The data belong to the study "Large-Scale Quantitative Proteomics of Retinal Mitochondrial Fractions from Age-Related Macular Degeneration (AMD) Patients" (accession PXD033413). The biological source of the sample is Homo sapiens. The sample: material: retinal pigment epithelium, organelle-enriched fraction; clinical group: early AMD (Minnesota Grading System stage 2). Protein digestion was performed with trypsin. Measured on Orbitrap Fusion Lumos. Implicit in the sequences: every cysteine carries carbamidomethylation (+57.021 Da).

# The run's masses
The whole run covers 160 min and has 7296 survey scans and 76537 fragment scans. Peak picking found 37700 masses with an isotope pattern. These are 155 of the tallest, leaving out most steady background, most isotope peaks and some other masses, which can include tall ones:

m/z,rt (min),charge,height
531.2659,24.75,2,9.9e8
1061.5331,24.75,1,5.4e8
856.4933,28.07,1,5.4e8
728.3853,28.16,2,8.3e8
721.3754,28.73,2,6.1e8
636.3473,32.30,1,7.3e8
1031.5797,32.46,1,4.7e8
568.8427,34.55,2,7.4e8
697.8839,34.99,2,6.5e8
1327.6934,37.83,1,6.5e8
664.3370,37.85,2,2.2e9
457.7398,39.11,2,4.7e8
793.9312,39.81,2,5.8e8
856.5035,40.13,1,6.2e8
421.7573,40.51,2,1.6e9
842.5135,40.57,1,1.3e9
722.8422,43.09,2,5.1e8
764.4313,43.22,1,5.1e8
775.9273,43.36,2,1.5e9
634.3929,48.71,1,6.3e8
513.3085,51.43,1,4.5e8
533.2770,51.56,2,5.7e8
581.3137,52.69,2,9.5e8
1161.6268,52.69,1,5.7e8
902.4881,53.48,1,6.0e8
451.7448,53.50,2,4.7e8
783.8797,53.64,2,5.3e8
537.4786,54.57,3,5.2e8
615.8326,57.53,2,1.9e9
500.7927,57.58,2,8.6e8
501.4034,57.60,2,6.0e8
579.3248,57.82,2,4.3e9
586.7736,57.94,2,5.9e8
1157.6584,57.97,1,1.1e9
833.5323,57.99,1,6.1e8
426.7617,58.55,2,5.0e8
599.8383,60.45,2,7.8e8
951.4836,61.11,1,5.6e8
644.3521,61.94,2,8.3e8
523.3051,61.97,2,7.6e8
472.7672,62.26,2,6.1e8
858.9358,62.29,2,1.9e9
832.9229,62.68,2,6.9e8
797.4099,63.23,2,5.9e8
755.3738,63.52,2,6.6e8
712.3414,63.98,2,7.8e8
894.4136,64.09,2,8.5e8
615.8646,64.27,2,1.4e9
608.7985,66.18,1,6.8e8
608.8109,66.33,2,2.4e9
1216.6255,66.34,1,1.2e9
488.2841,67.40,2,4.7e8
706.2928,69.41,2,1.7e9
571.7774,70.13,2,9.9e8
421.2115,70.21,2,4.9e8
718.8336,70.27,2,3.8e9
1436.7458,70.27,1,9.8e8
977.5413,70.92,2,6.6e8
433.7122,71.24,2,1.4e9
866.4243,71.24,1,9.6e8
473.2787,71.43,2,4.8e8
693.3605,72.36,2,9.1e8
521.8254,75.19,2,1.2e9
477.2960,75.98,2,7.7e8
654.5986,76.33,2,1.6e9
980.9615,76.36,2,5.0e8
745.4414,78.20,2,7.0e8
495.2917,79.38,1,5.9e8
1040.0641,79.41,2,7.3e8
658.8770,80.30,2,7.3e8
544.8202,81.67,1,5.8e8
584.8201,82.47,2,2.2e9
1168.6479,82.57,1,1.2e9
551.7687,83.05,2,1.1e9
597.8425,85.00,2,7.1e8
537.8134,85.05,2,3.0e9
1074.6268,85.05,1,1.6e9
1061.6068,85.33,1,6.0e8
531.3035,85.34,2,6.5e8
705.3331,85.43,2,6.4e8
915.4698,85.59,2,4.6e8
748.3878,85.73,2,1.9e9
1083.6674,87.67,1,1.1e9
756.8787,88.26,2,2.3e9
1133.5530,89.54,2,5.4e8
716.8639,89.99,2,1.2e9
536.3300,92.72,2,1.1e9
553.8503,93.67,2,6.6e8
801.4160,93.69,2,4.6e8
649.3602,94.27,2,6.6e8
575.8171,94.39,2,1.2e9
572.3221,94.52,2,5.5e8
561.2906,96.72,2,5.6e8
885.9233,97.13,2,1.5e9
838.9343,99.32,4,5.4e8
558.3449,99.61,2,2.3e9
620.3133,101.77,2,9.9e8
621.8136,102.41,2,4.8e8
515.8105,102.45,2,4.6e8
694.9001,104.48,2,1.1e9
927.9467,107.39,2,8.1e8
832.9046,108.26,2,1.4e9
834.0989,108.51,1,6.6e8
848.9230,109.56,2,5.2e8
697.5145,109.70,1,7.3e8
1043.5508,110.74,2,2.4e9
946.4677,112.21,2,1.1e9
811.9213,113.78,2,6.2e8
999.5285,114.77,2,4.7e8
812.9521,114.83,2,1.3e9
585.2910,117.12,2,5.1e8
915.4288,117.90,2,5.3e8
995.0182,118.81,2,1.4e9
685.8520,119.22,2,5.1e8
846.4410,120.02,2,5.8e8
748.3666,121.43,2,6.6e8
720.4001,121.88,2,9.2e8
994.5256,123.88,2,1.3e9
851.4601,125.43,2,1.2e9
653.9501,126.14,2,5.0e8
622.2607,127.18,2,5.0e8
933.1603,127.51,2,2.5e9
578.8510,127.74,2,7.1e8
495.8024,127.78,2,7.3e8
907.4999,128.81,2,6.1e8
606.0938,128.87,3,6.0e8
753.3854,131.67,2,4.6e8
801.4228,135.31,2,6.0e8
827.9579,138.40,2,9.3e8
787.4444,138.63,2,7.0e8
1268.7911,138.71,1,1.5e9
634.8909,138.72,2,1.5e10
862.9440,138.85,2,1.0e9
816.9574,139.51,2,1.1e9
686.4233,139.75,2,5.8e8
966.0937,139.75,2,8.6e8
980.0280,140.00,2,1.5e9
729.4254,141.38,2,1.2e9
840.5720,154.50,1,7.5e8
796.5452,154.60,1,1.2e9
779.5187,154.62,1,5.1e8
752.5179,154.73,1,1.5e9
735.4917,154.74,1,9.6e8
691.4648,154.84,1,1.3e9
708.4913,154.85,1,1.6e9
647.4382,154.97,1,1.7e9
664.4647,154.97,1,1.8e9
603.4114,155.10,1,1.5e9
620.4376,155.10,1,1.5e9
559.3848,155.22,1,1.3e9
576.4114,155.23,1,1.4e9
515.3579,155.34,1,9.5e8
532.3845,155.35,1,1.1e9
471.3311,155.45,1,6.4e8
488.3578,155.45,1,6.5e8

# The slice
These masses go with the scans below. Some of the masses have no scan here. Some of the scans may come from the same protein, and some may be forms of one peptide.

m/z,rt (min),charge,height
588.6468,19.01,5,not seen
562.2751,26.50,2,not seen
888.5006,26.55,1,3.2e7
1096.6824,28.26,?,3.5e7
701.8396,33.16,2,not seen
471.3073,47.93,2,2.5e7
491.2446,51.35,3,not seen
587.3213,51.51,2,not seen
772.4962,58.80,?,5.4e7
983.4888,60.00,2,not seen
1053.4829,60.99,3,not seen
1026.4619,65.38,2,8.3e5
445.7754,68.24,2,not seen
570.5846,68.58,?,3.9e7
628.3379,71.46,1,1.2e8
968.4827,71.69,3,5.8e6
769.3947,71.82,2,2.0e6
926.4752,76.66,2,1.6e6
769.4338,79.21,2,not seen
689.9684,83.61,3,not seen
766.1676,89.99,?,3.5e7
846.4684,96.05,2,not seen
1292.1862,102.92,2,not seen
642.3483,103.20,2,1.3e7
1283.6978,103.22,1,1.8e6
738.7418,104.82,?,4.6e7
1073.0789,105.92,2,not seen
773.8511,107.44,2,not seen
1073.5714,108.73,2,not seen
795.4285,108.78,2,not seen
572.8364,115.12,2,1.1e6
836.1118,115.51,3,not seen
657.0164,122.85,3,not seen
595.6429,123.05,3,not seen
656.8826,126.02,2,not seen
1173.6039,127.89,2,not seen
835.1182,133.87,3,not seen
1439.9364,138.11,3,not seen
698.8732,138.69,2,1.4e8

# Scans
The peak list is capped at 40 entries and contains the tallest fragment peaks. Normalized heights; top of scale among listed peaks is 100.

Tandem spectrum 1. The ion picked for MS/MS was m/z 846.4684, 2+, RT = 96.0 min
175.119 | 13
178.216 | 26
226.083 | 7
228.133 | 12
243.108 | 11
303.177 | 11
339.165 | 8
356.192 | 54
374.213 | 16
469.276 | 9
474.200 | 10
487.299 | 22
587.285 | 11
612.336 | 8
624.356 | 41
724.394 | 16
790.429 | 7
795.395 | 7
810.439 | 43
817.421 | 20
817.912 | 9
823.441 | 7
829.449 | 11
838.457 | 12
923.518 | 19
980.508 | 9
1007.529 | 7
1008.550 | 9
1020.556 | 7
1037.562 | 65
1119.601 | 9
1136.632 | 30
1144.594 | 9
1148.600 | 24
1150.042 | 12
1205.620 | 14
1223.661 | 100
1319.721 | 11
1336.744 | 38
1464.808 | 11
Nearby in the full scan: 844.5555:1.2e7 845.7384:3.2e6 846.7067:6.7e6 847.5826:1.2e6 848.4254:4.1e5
First choice: LNQLSVNLWHLAQR [0.99]
Fragment assignments: 1223.661 is y10, 1037.562 is y8, 356.192 is b3, 810.439 is y6, 624.356 is y5, 1336.744 is y11, 1136.632 is y9, 487.299 is y4, 923.518 is y7, 374.213 is y3, 724.394 is y12-NH3 2+, 175.119 is y1, 228.133 is b2, 243.108 is int NQ, 303.177 is y2, 1464.808 is y12, 1319.721 is y11-NH3, 469.276 is b4, 1119.601 is y9-NH3, 612.336 is y10 2+, 339.165 is b3-NH3

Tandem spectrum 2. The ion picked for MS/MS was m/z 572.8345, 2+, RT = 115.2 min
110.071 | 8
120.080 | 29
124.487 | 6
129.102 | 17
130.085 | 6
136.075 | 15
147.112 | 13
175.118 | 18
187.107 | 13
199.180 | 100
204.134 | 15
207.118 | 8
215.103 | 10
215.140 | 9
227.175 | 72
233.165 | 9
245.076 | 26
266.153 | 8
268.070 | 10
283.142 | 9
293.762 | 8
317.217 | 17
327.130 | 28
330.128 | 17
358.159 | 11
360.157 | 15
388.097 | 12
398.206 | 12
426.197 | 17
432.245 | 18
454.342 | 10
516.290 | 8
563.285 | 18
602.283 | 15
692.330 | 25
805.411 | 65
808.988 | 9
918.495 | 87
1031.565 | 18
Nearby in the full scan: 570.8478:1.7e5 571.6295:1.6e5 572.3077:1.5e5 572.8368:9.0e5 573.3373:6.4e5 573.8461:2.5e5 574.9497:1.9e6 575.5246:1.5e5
First choice: ILILEMDIGK [0.99]
Fragment assignments: 199.180 is a2, 918.495 is y8, 227.175 is b2, 805.411 is y7, 692.330 is y6, 563.285 is y5, 432.245 is y4, 129.102 is y1-H2O, 317.217 is y3, 204.134 is y2, 360.157 is int MDI, 187.107 is y2-NH3, 147.112 is y1, 516.290 is y9 2+, 130.085 is y1-NH3

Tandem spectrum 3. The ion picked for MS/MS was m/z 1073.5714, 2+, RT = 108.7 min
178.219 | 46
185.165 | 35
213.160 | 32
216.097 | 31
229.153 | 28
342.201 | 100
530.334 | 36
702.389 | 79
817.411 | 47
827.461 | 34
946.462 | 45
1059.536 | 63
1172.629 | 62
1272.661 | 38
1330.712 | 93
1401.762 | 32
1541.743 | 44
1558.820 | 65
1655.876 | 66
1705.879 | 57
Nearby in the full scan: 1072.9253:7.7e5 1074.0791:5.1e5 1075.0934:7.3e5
First choice: IVEVFGTEVLLEN(+0.98)GDINRK [0.99]
Fragment assignments: 342.201 is b3, 702.389 is y6, 1558.820 is y14, 1059.536 is y9, 1172.629 is y10, 1705.879 is y15, 817.411 is y7, 946.462 is y8, 530.334 is y4, 185.165 is a2, 213.160 is b2

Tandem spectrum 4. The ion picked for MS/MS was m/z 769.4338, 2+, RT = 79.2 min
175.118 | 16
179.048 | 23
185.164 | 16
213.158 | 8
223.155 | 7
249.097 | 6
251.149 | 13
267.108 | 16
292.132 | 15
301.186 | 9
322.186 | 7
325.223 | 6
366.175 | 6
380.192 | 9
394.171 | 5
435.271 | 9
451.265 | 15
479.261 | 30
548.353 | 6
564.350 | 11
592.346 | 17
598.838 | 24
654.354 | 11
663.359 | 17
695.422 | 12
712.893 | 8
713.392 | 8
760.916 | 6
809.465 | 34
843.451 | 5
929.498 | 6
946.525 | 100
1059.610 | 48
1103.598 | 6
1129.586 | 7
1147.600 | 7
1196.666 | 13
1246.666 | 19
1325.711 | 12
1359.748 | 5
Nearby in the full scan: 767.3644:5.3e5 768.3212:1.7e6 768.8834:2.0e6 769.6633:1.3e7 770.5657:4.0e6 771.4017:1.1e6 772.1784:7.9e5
First choice: LVEHLHNFILFR [0.99]
Fragment assignments: 946.525 is y7, 1059.610 is y8, 809.465 is y6, 479.261 is b4, 598.838 is y9 2+, 663.359 is y10 2+, 592.346 is b5, 175.118 is y1, 185.164 is a2, 267.108 is int EH, 451.265 is a4, 1196.666 is y9, 251.149 is int HL, 1325.711 is y10, 695.422 is y5, 654.354 is y10-H2O 2+, 564.350 is a5, 380.192 is int EHL, 435.271 is y3, 213.158 is b2, 713.392 is y11 2+ iso1, 712.893 is y11 2+, 223.155 is int HL-CO, 322.186 is y2, 548.353 is y4, 1103.598 is b9, 929.498 is y7-NH3, 249.097 is int EH-H2O, 366.175 is int VEH, 760.916 is prec-NH3 2+, 843.451 is b7

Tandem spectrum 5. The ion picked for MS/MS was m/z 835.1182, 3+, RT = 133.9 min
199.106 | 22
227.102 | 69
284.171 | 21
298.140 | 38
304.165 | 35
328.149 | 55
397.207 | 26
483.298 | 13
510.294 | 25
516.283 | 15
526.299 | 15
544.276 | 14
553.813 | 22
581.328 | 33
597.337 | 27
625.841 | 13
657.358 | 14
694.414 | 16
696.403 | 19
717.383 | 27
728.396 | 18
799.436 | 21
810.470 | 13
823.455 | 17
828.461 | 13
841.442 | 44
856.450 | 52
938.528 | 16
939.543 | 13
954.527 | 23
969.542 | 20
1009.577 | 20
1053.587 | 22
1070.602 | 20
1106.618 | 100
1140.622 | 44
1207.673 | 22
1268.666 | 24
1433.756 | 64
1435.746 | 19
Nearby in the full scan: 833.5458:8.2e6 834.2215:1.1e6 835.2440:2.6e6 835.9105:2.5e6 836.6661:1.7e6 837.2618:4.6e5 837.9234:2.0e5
First choice: FPEAVLAAGLTPETPAEIVALEHK [0.98]
Fragment assignments: 1106.618 is y10, 227.102 is int PE, 1433.756 is y13, 328.149 is int TPE, 856.450 is b9, 298.140 is int PEA, 581.328 is int PEAVLA, 597.337 is y5, 717.383 is y13 2+, 397.207 is int PEAV, 510.294 is int PEAVL, 199.106 is int TP, 1207.673 is y11, 553.813 is y10 2+, 799.436 is b8, 284.171 is y2, 969.542 is b10, 1009.577 is y9, 696.403 is y6, 728.396 is b7, 938.528 is y8, 516.283 is a5, 526.299 is y4, 657.358 is b6, 544.276 is b5, 828.461 is a9

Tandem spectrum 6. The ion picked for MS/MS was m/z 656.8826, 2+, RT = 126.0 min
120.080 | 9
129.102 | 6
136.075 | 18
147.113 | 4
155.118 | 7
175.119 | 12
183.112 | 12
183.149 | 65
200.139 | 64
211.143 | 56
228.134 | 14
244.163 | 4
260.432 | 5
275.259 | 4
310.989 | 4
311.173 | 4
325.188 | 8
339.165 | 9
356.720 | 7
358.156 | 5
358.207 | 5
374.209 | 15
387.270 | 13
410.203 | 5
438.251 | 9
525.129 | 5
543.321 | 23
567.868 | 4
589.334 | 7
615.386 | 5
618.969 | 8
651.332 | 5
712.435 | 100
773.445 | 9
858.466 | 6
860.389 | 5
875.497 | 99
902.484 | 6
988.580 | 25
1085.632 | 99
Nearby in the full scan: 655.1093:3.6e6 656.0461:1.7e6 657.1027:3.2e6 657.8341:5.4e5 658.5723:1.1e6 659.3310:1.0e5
First choice: NLPIYPLDIVR [0.99]
Fragment assignments: 712.435 is y6, 875.497 is y7, 1085.632 is y9, 183.149 is int LP-CO, 200.139 is a2, 211.143 is int LP, 988.580 is y8, 543.321 is y9 2+, 136.075 is immonium Y, 374.209 is int PIY, 228.134 is b2, 387.270 is y3, 175.119 is y1, 438.251 is y7 2+, 325.188 is b3, 356.720 is y6 2+, 858.466 is y7-NH3, 615.386 is y5

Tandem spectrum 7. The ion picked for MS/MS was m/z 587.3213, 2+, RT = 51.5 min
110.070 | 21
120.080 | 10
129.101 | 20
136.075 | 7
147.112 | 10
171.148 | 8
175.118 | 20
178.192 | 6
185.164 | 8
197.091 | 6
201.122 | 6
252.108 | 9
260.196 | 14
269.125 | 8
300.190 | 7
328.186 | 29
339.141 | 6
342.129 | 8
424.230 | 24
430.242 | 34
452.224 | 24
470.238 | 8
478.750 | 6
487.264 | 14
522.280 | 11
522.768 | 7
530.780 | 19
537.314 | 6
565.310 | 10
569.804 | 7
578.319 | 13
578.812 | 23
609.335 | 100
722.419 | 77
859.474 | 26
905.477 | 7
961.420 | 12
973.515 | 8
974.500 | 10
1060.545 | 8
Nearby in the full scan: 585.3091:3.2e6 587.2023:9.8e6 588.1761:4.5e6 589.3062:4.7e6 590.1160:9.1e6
First choice: LSNHISSLFR [0.99]
Fragment assignments: 609.335 is y5, 722.419 is y6, 430.242 is y7 2+, 859.474 is y7, 424.230 is a4, 452.224 is b4, 578.812 is prec-NH3 2+, 110.070 is immonium H, 175.118 is y1, 530.780 is y9 2+, 487.264 is y8 2+, 578.319 is prec-H2O 2+, 120.080 is immonium F, 565.310 is b5, 252.108 is int NH, 973.515 is y8, 1060.545 is y9, 201.122 is b2, 537.314 is a5, 339.141 is int SNH, 478.750 is y8-NH3 2+

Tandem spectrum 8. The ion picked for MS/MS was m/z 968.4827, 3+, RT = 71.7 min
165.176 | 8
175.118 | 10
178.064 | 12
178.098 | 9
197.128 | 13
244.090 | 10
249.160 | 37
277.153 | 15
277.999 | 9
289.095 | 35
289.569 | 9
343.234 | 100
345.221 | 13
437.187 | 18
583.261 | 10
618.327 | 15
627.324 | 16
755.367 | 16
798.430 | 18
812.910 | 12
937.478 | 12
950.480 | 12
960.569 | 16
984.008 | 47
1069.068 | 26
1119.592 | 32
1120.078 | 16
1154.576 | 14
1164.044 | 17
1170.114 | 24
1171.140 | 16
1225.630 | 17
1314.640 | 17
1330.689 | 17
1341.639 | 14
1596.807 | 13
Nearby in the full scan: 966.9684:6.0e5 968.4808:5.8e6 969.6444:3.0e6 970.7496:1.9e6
First choice: LYCQTTGLGGSAVAGHASDKIENMVPVK [0.90]
Fragment assignments: 343.234 is y3, 984.008 is y20 2+, 249.160 is a2, 289.095 is int CQ, 1119.592 is y23 2+, 1069.068 is y22 2+, 1170.114 is y24 2+, 798.430 is y15 2+, 437.187 is b3, 1225.630 is y25-NH3 2+, 1330.689 is y12, 277.153 is b2, 197.128 is int VP

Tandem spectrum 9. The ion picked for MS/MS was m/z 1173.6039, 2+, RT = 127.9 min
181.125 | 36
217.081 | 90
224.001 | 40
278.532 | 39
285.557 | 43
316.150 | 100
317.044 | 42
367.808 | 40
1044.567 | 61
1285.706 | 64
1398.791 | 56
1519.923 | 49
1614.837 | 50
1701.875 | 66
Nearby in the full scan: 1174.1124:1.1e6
First choice: SEVLSESSELLQQELEELRK [0.90]
Fragment assignments: 316.150 is b3, 217.081 is b2, 1285.706 is y10, 1044.567 is y8, 1398.791 is y11

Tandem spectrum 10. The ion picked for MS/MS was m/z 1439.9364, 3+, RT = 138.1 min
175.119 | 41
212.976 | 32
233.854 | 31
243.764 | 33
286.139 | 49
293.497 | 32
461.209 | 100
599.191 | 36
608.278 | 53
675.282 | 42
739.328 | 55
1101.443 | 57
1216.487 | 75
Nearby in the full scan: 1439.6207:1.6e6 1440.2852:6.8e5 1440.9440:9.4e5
First choice: EGVMEFLLANHPLDCPICDQGGECDLQDQSM(+15.99)MFGNDR as its M+3 isotope [0.50] / EGVMEFLLANHPLDCPICDQGGECDLQDQSMM(+15.99)FGNDR as its M+3 isotope [0.05]
Fragment assignments, assuming the first: 461.209 is y4, 1101.443 is y9, 739.328 is y6, 608.278 is y5, 286.139 is b3, 675.282 is b6-H2O, 175.119 is y1

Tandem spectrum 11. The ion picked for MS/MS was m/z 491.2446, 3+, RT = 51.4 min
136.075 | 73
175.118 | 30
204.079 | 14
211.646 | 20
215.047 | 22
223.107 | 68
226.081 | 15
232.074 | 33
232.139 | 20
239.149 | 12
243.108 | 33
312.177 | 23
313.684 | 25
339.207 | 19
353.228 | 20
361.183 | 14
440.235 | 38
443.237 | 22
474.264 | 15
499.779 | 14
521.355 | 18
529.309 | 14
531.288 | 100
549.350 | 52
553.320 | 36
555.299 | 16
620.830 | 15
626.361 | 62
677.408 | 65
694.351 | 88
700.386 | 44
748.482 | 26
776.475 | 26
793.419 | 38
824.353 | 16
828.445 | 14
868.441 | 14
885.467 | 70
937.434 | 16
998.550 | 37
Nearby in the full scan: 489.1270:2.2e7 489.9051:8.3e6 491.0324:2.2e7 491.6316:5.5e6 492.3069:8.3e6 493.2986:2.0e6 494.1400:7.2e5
First choice: ACNQLGQFLQHR [0.99]
Fragment assignments: 885.467 is y7, 700.386 is y5, 440.235 is y3, 998.550 is y8, 553.320 is y4, 232.074 is b2, 175.118 is y1, 312.177 is y2, 443.237 is y7 2+, 555.299 is y9-NH3 2+, 620.830 is y10 2+, 499.779 is y8 2+, 204.079 is a2, 828.445 is y6, 868.441 is y7-NH3

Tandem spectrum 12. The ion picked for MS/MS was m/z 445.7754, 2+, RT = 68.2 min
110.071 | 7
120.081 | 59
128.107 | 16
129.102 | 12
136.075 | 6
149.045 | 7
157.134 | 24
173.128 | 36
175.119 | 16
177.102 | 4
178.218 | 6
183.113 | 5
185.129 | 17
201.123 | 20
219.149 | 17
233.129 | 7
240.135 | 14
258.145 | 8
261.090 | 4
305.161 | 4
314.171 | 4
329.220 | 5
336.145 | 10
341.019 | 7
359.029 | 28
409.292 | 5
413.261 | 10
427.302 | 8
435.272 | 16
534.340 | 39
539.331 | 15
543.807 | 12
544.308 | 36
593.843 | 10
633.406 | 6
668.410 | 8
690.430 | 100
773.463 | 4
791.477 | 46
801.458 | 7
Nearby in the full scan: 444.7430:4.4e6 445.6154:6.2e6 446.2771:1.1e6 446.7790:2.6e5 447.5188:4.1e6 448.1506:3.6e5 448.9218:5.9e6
First choice: VTGVVLFR [0.99]
Fragment assignments: 690.430 is y6, 120.081 is immonium F, 791.477 is y7, 534.340 is y4, 173.128 is a2, 201.123 is b2, 175.119 is y1, 435.272 is y3, 240.135 is b3-H2O, 258.145 is b3, 633.406 is y5, 183.113 is b2-H2O, 305.161 is y2-NH3, 773.463 is y7-H2O

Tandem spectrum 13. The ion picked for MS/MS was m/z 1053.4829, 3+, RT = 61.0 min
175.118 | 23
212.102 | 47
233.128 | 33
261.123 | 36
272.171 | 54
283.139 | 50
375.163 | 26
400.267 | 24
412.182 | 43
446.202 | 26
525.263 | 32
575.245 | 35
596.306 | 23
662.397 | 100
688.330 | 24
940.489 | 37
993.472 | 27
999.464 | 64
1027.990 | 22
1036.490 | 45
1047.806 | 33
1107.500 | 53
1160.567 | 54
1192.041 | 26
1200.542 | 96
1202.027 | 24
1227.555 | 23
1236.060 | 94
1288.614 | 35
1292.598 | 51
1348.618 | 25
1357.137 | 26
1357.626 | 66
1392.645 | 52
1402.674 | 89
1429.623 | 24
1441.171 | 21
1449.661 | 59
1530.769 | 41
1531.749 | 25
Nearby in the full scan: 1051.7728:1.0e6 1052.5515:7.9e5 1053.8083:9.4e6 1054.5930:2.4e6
First choice: YPNAELAWCQEEHKNQGYYDYVKPR [0.99]
Fragment assignments: 662.397 is y5, 1200.542 is y18 2+, 1236.060 is y19 2+, 1402.674 is y11, 1449.661 is y23 2+, 272.171 is y2, 1160.567 is y9, 1107.500 is y17 2+, 1392.645 is y22 2+, 1292.598 is y20 2+, 283.139 is int PNA, 212.102 is int PN, 412.182 is int PNAE, 1530.769 is y12, 940.489 is y7, 261.123 is b2, 575.245 is b5, 1288.614 is y10, 1047.806 is prec-NH3 3+, 233.128 is a2, 525.263 is int PNAEL, 446.202 is b4, 375.163 is b3, 1192.041 is y18-NH3 2+, 1357.137 is y21 2+, 1348.618 is y21-NH3 2+, 400.267 is y3, 688.330 is b6, 1227.555 is y19-NH3 2+, 596.306 is int PNAELA, 175.118 is y1

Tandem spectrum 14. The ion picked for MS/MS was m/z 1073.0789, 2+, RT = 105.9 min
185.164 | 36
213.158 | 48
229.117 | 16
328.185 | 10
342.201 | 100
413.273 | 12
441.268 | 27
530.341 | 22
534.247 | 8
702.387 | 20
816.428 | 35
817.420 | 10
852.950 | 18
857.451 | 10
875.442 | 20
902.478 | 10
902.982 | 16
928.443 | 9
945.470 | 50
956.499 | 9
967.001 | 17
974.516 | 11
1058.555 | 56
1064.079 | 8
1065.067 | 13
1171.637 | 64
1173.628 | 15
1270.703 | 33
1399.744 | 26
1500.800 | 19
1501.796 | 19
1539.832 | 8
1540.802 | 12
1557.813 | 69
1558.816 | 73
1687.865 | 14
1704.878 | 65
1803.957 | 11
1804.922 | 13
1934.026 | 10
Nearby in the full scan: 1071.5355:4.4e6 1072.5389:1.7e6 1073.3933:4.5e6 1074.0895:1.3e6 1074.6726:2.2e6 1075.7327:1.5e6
Against scan 3, this peptide measures about 0.99 Da lighter. Recurring here: scan 3's b2, b3, y4 and y6. Moved by the same mass: that scan's y7 to 816.428, y8 to 945.470, y9 to 1058.555, y10 to 1171.637, y14 to 1557.813.
First choice: IVEVFGTEVLLENGDINRK [0.99]
Fragment assignments: 342.201 is b3, 1558.816 is y14 iso1, 1557.813 is y14, 1704.878 is y15, 1171.637 is y10, 1058.555 is y9, 945.470 is y8, 213.158 is b2, 185.164 is a2, 816.428 is y7, 1270.703 is y11, 441.268 is b4, 1399.744 is y12, 530.341 is y4, 875.442 is b8, 702.387 is y6, 1501.796 is b14 iso1, 1500.800 is b14, 852.950 is y15 2+, 967.001 is y17 2+, 229.117 is int VE, 902.982 is y16 2+ iso1, 1687.865 is y15-NH3, 1540.802 is y14-NH3, 413.273 is a4, 974.516 is b9, 1803.957 is y16, 328.185 is int VEV, 902.478 is y16 2+, 928.443 is y8-NH3, 956.499 is b9-H2O, 1064.079 is prec-H2O 2+

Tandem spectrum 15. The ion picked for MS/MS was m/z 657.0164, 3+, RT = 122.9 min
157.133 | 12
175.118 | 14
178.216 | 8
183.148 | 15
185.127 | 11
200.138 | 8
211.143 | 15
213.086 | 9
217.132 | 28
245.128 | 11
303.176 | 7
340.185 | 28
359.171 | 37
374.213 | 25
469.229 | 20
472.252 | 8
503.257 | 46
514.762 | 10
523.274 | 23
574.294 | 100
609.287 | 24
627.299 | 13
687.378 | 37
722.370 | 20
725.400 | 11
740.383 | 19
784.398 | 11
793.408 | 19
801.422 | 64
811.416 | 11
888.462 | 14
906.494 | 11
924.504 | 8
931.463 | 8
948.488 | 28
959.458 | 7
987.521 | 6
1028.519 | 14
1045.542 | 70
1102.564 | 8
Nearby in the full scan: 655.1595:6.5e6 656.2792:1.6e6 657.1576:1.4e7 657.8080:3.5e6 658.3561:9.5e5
First choice: IAPLEEGTLPFNLAEAQR [0.99]
Fragment assignments: 574.294 is y5, 1045.542 is y9, 801.422 is y7, 503.257 is y4, 359.171 is int PFN, 687.378 is y6, 340.185 is int PLE, 217.132 is int PF-CO, 948.488 is y8, 374.213 is y3, 523.274 is y9 2+, 469.229 is int PLEE, 793.408 is b8-H2O, 183.148 is int PL-CO, 211.143 is int PL, 175.118 is y1, 1028.519 is y9-NH3, 627.299 is int PLEEGT, 157.133 is a2, 245.128 is int PF, 906.494 is b9-H2O, 185.127 is b2, 784.398 is y7-NH3, 811.416 is b8, 514.762 is y9-NH3 2+, 472.252 is int LPFN, 931.463 is y8-NH3, 924.504 is b9, 303.176 is y2

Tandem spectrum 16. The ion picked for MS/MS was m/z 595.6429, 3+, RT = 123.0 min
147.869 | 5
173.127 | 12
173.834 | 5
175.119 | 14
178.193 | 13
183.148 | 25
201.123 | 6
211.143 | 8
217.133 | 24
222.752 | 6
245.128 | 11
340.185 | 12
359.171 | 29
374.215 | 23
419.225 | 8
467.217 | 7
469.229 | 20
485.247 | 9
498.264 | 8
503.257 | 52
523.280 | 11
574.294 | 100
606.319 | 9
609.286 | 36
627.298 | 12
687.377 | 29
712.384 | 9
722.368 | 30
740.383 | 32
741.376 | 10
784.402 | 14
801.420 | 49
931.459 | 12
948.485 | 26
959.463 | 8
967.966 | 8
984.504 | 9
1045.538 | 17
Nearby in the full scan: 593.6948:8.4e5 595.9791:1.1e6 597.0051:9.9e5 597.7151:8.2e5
Relative to scan 15, the neutral mass is about 184.12 Da lighter. Recurring here: that scan's y3, y4, y5, y6, y7, y8, y9 and y9 2+. Moved by the same mass: that scan's b8 to 627.298 (b6 here), b9 to 740.383 (b7 here).
First choice: PLEEGTLPFNLAEAQR [0.99]
Fragment assignments: 574.294 is y5, 503.257 is y4, 801.420 is y7, 609.286 is b6-H2O, 740.383 is b7, 722.368 is b7-H2O, 687.377 is y6, 359.171 is int PFN, 948.485 is y8, 183.148 is a2, 217.133 is int PF-CO, 374.215 is y3, 469.229 is b4, 1045.538 is y9, 784.402 is y7-NH3, 175.119 is y1, 931.459 is y8-NH3, 340.185 is b3, 627.298 is b6, 245.128 is int PF, 523.280 is y9 2+, 712.384 is a7, 984.504 is b9, 485.247 is y4-H2O, 211.143 is b2

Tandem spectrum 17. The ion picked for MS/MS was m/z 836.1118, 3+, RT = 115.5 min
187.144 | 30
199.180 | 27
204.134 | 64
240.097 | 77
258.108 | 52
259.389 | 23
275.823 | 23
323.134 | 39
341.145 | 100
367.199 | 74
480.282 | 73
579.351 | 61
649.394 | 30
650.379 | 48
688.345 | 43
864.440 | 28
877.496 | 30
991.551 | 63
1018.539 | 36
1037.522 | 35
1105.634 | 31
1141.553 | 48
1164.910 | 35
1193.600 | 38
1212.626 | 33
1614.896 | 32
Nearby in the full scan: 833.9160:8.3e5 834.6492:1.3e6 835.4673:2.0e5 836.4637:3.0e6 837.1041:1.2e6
First choice: EQTLGPEHPAVAATLNNLAVLYGK [0.90]
Fragment assignments: 341.145 is b3-H2O, 240.097 is b2-H2O, 367.199 is y3, 480.282 is y4, 204.134 is y2, 991.551 is y9, 579.351 is y5, 258.108 is b2, 650.379 is y6, 1141.553 is b11-H2O, 1614.896 is y16

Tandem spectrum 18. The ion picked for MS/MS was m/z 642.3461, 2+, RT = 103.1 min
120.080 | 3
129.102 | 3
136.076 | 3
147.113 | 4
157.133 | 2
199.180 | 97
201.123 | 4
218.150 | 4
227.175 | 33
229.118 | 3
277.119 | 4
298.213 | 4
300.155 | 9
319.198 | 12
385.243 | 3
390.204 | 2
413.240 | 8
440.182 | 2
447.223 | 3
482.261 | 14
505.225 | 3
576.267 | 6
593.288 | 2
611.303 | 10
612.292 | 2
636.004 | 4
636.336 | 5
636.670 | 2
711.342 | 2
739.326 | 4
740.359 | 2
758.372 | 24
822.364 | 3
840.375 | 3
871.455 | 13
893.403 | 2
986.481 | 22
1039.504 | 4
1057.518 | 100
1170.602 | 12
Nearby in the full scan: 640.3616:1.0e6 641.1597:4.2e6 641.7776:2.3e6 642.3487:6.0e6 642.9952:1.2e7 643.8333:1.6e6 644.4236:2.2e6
First choice: IIADIFEYTAK [0.99]
Fragment assignments: 1057.518 is y9, 199.180 is a2, 227.175 is b2, 758.372 is y6, 986.481 is y8, 482.261 is y4, 871.455 is y7, 1170.602 is y10, 319.198 is y3, 611.303 is y5, 300.155 is int IAD, 413.240 is b4, 277.119 is int FE, 218.150 is y2, 298.213 is b3, 1039.504 is y9-H2O, 201.123 is y2-NH3, 147.113 is y1, 136.076 is immonium Y, 120.080 is immonium F, 129.102 is y1-H2O, 229.118 is int DI, 385.243 is a4, 447.223 is int ADIF, 440.182 is int FEY, 740.359 is y6-H2O, 390.204 is int IFE, 593.288 is y5-H2O

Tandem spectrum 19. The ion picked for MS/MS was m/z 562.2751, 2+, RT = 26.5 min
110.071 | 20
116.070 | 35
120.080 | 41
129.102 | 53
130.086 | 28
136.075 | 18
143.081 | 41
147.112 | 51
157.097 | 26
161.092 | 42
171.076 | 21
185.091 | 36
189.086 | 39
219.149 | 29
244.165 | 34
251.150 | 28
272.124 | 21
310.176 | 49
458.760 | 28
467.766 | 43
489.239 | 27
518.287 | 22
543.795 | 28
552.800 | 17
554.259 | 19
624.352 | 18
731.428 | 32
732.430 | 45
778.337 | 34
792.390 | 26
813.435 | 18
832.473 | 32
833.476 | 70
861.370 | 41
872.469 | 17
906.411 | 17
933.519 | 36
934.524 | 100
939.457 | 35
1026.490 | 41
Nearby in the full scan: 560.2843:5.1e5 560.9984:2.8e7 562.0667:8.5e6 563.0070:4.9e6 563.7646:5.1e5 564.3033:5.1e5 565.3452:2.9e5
First choice: PSFSSDMKPK [0.99]
Fragment assignments: 129.102 is y1-H2O, 147.112 is y1, 120.080 is immonium F, 1026.490 is y9, 185.091 is b2, 939.457 is y8, 244.165 is y2, 130.086 is y1-NH3, 157.097 is a2, 792.390 is y7

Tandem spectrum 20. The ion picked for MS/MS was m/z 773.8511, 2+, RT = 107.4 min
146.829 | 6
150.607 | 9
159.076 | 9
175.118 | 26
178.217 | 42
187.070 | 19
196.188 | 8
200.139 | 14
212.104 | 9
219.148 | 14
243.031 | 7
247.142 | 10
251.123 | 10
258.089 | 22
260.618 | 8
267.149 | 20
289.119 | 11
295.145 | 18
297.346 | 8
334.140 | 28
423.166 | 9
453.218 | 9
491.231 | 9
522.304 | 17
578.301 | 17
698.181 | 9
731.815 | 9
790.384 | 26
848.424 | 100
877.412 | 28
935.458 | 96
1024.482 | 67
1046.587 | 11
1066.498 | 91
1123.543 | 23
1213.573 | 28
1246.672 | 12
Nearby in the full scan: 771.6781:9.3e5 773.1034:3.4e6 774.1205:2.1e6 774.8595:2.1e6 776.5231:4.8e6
First choice: GEFFMSPNDFVTR [0.99]
Fragment assignments: 848.424 is y7, 935.458 is y8, 1066.498 is y9, 334.140 is b3, 1213.573 is y10, 175.118 is y1, 267.149 is int FF-CO, 187.070 is b2, 295.145 is int FF, 522.304 is y4, 219.148 is int FV-CO, 247.142 is int FV, 159.076 is a2, 212.104 is int PN

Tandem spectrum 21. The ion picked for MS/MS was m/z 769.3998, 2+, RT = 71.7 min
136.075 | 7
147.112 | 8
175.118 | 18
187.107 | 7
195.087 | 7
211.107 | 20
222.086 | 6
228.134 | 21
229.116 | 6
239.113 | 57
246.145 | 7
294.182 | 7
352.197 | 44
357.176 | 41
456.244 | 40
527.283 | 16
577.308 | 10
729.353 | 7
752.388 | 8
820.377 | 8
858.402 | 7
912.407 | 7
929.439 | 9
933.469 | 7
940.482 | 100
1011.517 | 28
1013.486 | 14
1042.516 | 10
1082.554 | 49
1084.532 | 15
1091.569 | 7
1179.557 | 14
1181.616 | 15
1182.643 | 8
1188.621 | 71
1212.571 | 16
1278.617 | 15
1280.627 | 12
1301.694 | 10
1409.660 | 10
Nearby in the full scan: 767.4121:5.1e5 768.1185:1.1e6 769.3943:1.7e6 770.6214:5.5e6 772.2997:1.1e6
First choice: (+42.01)-SVQVAAPGSAGLGPER [0.90]
Fragment assignments: 940.482 is y10, 1082.554 is y12, 357.176 is b3, 456.244 is b4, 1011.517 is y11, 228.134 is int VQ, 211.107 is b2-H2O, 175.118 is y1, 527.283 is b5, 1181.616 is y13, 752.388 is b8, 229.116 is b2

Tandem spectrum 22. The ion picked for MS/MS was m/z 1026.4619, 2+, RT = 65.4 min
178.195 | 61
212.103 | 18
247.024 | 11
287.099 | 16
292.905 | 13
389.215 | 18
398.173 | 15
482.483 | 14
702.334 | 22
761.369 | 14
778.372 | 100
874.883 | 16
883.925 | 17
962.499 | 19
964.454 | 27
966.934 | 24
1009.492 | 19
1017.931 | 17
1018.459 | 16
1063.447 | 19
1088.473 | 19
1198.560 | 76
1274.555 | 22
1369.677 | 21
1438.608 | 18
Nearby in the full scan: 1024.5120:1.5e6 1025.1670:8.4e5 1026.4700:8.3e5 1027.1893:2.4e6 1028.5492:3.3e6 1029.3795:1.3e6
First choice: N(+0.98)GNPNGEGLPHWPEYNQK [0.75] / NGNPN(+0.98)GEGLPHWPEYNQK [0.05] / NGN(+0.98)PNGEGLPHWPEYNQK [0.05]
Fragment assignments, assuming the first: 778.372 is y6, 1198.560 is y9, 964.454 is y7, 1274.555 is b12, 1088.473 is b11, 389.215 is y3, 212.103 is int NP, 287.099 is b3

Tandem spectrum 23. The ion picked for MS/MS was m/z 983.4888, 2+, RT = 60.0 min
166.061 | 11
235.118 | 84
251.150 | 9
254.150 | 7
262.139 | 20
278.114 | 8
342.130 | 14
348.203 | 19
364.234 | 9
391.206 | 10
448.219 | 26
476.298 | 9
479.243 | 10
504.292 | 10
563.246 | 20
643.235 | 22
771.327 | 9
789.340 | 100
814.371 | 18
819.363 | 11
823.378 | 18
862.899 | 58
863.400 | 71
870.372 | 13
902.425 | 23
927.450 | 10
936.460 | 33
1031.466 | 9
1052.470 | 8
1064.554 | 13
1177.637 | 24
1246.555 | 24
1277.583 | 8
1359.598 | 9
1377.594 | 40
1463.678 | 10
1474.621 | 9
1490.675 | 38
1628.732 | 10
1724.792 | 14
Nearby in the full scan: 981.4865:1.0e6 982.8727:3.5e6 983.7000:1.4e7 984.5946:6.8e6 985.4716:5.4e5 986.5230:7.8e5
First choice: IKPHLMSQELPEDWDK [0.99]
Fragment assignments: 789.340 is y6, 235.118 is int PH, 863.400 is y14 2+ iso1, 862.899 is y14 2+, 1377.594 is y11, 1490.675 is y12, 448.219 is y3, 1246.555 is y10, 1177.637 is b10, 902.425 is y7, 643.235 is int PEDWD, 262.139 is y2, 563.246 is y4, 348.203 is int PHL, 814.371 is y13 2+, 1724.792 is y14, 342.130 is int PED, 1064.554 is b9, 479.243 is int PHLM, 251.150 is int HL, 1359.598 is y11-H2O, 476.298 is b4, 771.327 is y6-H2O, 1031.466 is y8

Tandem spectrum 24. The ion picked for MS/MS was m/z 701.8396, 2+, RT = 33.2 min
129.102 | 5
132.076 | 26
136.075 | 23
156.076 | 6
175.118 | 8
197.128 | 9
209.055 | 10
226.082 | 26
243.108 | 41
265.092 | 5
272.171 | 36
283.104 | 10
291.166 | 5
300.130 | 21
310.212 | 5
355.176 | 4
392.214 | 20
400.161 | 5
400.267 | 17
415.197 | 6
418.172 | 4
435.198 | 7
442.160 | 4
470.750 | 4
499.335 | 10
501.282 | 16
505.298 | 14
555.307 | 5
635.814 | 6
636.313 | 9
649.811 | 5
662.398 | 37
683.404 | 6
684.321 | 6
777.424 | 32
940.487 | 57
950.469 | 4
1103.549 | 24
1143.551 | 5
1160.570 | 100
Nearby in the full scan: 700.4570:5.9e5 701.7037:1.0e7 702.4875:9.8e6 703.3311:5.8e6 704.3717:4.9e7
Relative to scan 13, the neutral mass is about 1755.76 Da lighter. Shared peaks include scan 13's y1, y2, y3, y5, y7 and y9.
First choice: NQGYYDYVKPR [0.99]
Fragment assignments: 1160.570 is y9, 940.487 is y7, 243.108 is b2, 662.398 is y5, 272.171 is y2, 777.424 is y6, 226.082 is b2-NH3, 1103.549 is y8, 136.075 is immonium Y, 300.130 is b3, 400.267 is y3, 283.104 is b3-NH3, 499.335 is y4, 636.313 is y10-H2O 2+ iso1, 175.118 is y1, 635.814 is y10-H2O 2+, 1143.551 is y9-NH3, 442.160 is int YYD, 470.750 is y7 2+

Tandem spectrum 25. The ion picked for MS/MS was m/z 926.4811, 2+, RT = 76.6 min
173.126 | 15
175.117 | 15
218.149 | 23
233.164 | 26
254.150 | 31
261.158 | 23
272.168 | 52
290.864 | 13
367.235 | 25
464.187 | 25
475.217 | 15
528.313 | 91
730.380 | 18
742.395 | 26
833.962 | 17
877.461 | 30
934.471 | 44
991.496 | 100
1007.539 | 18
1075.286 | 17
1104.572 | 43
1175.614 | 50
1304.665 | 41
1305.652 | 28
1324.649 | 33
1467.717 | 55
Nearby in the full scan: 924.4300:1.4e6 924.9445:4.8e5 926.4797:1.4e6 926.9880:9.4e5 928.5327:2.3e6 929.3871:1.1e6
First choice: ALSIYEALGGPHDPNVAK [0.99]
Fragment assignments: 991.496 is y10, 528.313 is y5, 1467.717 is y14, 1175.614 is y12, 934.471 is y9, 1104.572 is y11, 1304.665 is y13, 1324.649 is b13, 254.150 is b3-H2O, 367.235 is b4-H2O, 464.187 is int HDPN, 218.149 is y2, 730.380 is b7-H2O

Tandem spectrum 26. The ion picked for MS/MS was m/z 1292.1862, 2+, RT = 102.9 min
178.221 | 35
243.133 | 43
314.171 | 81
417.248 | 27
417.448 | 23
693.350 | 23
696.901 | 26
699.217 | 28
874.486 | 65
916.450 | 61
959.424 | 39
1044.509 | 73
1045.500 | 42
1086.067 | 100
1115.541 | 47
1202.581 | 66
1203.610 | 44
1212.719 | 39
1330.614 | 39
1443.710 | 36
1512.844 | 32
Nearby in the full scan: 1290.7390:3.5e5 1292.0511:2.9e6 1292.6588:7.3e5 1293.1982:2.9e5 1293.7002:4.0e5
First choice: LEAVPLEFGDYHPLKPITVTESK [0.90]
Fragment assignments: 1086.067 is y19 2+, 314.171 is b3, 874.486 is y8, 243.133 is b2, 1212.719 is y11, 1512.844 is y13

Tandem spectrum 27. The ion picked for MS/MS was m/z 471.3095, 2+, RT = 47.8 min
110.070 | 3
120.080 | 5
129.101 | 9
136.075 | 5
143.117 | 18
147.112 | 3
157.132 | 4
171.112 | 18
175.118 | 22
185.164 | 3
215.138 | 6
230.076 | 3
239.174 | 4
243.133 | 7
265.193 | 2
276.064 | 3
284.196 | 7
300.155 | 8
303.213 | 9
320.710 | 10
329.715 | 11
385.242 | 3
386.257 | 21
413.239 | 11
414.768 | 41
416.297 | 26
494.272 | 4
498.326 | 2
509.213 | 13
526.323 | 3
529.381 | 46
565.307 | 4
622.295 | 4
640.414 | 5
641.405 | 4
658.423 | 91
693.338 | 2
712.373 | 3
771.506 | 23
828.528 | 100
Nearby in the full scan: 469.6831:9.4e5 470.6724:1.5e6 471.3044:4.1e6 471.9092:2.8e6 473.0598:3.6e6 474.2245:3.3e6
First choice: IGIEIIKR [0.99]
Fragment assignments: 828.528 is y7, 658.423 is y5, 529.381 is y4, 414.768 is y7 2+, 416.297 is y3, 771.506 is y6, 175.118 is y1, 386.257 is y6 2+, 143.117 is a2, 171.112 is b2, 413.239 is b4, 329.715 is y5 2+, 320.710 is y5-H2O 2+, 303.213 is y2, 300.155 is int GIE, 243.133 is int IE, 284.196 is b3, 215.138 is int IE-CO, 640.414 is y5-H2O, 526.323 is b5, 385.242 is a4, 265.193 is y4 2+, 498.326 is a5

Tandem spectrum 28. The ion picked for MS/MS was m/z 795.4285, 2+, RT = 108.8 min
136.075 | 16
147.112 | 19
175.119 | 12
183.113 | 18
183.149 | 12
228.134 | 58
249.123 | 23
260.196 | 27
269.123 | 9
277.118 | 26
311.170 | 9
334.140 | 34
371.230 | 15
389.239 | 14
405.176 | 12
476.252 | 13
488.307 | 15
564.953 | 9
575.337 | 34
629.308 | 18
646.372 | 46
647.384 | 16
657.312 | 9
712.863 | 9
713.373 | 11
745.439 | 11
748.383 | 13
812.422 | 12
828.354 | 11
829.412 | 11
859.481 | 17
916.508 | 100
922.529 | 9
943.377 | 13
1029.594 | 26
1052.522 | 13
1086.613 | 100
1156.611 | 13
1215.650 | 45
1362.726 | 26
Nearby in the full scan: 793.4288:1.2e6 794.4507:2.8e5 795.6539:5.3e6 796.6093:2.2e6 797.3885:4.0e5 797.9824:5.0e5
First choice: GAVFEGLGNVASVELK [0.99]
Fragment assignments: 1086.613 is y11, 916.508 is y9, 228.134 is b3, 646.372 is y6, 1215.650 is y12, 575.337 is y5, 334.140 is int FEG, 260.196 is y2, 1362.726 is y13, 277.118 is int FE, 1029.594 is y10, 249.123 is int FE-CO, 147.112 is y1, 859.481 is y8, 488.307 is y4, 371.230 is y3-H2O, 389.239 is y3, 745.439 is y7

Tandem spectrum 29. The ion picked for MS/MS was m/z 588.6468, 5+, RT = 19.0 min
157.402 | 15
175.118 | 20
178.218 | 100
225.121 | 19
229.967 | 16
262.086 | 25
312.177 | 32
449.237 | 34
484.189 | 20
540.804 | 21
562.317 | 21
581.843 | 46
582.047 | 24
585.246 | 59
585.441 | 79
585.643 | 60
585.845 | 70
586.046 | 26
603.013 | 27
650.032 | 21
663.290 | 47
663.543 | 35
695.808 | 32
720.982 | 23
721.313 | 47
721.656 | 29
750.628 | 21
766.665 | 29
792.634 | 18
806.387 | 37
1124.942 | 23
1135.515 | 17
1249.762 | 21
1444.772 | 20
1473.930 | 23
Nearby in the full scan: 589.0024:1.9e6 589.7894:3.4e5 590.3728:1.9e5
First choice: CESHQHGSEEREEGSHEQDELHHR [0.90]
Fragment assignments: 585.441 is prec-NH3 5+ iso1, 585.845 is prec-NH3 5+ iso3, 585.643 is prec-NH3 5+ iso2, 585.246 is prec-NH3 5+, 721.313 is y18 3+ iso1, 806.387 is y6, 449.237 is y3, 312.177 is y2, 766.665 is y19 3+, 262.086 is a2, 1124.942 is b19 2+, 720.982 is y18 3+, 562.317 is y4, 175.118 is y1, 225.121 is y3 2+

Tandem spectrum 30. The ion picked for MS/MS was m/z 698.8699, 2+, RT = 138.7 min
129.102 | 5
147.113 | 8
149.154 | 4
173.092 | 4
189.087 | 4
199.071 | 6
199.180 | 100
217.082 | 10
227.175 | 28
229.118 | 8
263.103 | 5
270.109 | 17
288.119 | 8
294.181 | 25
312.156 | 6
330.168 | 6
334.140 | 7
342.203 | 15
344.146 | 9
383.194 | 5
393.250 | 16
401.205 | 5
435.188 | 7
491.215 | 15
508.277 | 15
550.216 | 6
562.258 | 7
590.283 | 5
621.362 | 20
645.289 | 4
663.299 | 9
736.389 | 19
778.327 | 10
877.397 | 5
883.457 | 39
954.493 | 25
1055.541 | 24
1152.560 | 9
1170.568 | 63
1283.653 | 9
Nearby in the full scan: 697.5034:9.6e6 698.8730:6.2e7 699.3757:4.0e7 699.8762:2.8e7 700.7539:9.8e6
First choice: LLDTAFDLDVFK [0.99]
Fragment assignments: 199.180 is a2, 1170.568 is y10, 883.457 is y7, 227.175 is b2, 954.493 is y8, 294.181 is y2, 1055.541 is y9, 621.362 is y5, 736.389 is y6, 270.109 is int DTA-H2O, 393.250 is y3, 342.203 is b3, 491.215 is int FDLD, 508.277 is y4, 217.082 is int DT, 344.146 is int DLD, 1152.560 is y10-H2O, 1283.653 is y11, 147.113 is y1, 229.118 is int LD, 288.119 is int DTA, 435.188 is int DTAF, 334.140 is int AFD, 312.156 is int LDT-H2O, 330.168 is int LDT, 199.071 is int DT-H2O, 129.102 is y1-H2O, 401.205 is int LDTA, 263.103 is int FD, 173.092 is int TA, 189.087 is int DT-CO

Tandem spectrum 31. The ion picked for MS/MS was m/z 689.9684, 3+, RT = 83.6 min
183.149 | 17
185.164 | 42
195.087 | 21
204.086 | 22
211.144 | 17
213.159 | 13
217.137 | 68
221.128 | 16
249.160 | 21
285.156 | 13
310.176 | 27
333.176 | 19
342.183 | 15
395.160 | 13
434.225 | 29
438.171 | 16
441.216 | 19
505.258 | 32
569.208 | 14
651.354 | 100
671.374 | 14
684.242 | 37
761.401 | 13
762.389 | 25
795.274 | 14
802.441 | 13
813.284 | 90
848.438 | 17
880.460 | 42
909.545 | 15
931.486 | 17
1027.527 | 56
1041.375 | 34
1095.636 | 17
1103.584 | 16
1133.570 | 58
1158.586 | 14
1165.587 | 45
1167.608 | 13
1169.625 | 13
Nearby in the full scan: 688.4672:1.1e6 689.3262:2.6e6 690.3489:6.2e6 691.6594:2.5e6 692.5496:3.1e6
First choice: GHNEMDEPMFTQPLMYK [0.99]
Fragment assignments: 651.354 is y5, 813.284 is b7, 1027.527 is y8, 880.460 is y7, 684.242 is b6, 1041.375 is b9, 505.258 is y8-H2O 2+, 310.176 is y2, 762.389 is y6-NH3, 195.087 is b2, 441.216 is y3, 211.144 is int PL, 183.149 is int PL-CO, 438.171 is b4, 342.183 is int PLM, 795.274 is b7-H2O, 569.208 is b5

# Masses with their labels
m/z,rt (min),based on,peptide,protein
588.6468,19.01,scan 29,CESHQHGSEEREEGSHEQDELHHR,TYW1
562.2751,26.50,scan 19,PSFSSDMKPK,CES1
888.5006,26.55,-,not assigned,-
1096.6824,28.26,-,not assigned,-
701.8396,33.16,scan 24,NQGYYDYVKPR,OGDH
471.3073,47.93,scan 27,IGIEIIKR,HSPD1
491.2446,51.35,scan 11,ACNQLGQFLQHR,AP2A1 (or a close relative)
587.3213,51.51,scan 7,LSNHISSLFR,G6PD
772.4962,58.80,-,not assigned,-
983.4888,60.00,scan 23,IKPHLMSQELPEDWDK,P4HB
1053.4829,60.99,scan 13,YPNAELAWCQEEHKNQGYYDYVKPR,OGDH
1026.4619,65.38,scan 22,N(+0.98)GNPNGEGLPHWPEYNQK (site uncertain),CES1
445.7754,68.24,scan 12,VTGVVLFR,SOD3
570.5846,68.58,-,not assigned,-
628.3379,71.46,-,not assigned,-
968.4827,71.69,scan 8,LYCQTTGLGGSAVAGHASDKIENMVPVK,COX11
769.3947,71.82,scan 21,(+42.01)-SVQVAAPGSAGLGPER,KLC3
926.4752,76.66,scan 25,ALSIYEALGGPHDPNVAK,KLC3
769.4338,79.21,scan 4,LVEHLHNFILFR,ABCD3
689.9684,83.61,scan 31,GHNEMDEPMFTQPLMYK,OGDH (or a close relative)
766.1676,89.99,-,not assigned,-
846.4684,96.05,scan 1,LNQLSVNLWHLAQR,VPS35L
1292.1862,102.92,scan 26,LEAVPLEFGDYHPLKPITVTESK,VPS35L
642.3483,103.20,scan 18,IIADIFEYTAK,MMUT
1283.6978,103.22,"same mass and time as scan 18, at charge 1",IIADIFEYTAK,MMUT
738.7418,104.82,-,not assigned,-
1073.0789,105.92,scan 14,IVEVFGTEVLLENGDINRK,DCAKD
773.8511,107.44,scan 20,GEFFMSPNDFVTR,SLC25A13
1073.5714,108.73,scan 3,IVEVFGTEVLLEN(+0.98)GDINRK,DCAKD
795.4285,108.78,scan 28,GAVFEGLGNVASVELK,C17orf75
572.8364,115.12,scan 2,ILILEMDIGK,TRIP11
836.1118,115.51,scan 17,EQTLGPEHPAVAATLNNLAVLYGK,KLC3
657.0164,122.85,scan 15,IAPLEEGTLPFNLAEAQR,SLC25A13
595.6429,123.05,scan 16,PLEEGTLPFNLAEAQR,SLC25A13
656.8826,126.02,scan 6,NLPIYPLDIVR,PTPN3
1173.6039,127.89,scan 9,SEVLSESSELLQQELEELRK,TRIP11
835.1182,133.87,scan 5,FPEAVLAAGLTPETPAEIVALEHK,THNSL2
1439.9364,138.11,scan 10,EGVMEFLLANHPLDCPICDQGGECDLQDQSM(+15.99)MFGNDR as its M+3 isotope (uncertain),"NDUFS1, if the peptide is right"
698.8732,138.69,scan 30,LLDTAFDLDVFK,OGDH

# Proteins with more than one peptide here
- Scans 1 and 26: 2 peptides of VPS35 endosomal protein-sorting factor-like (VPS35L, Q7Z3J2). These scans cover residues 22-44 and 909-922 of its 963 residues.
- Scans 2 and 9: 2 peptides of Thyroid receptor-interacting protein 11 (TRIP11, Q15643). These scans cover residues 1335-1354 and 1451-1460 of its 1979 residues.
- Scans 13, 24, 30 and 31: 4 peptides of 2-oxoglutarate dehydrogenase complex component E1 (OGDH, Q02218). These scans cover residues 512-528, 948-972 and 1009-1020 of its 1023 residues. 1 of the peptides could also come from a close relative.
- Scans 15, 16 and 20: 3 peptides of Electrogenic aspartate/glutamate antiporter SLC25A13, mitochondrial (SLC25A13, Q9UJS0). These scans cover residues 31-43 and 293-310 of its 675 residues.
- Scans 17, 21 and 25: 3 peptides of Kinesin light chain 3 (KLC3, Q6P597). These scans cover residues 2-17, 280-303 and 359-376 of its 504 residues.
- Scans 19 and 22: 2 peptides of Liver carboxylesterase 1 (CES1, P23141). These scans cover residues 453-462 and 506-523 of its 567 residues.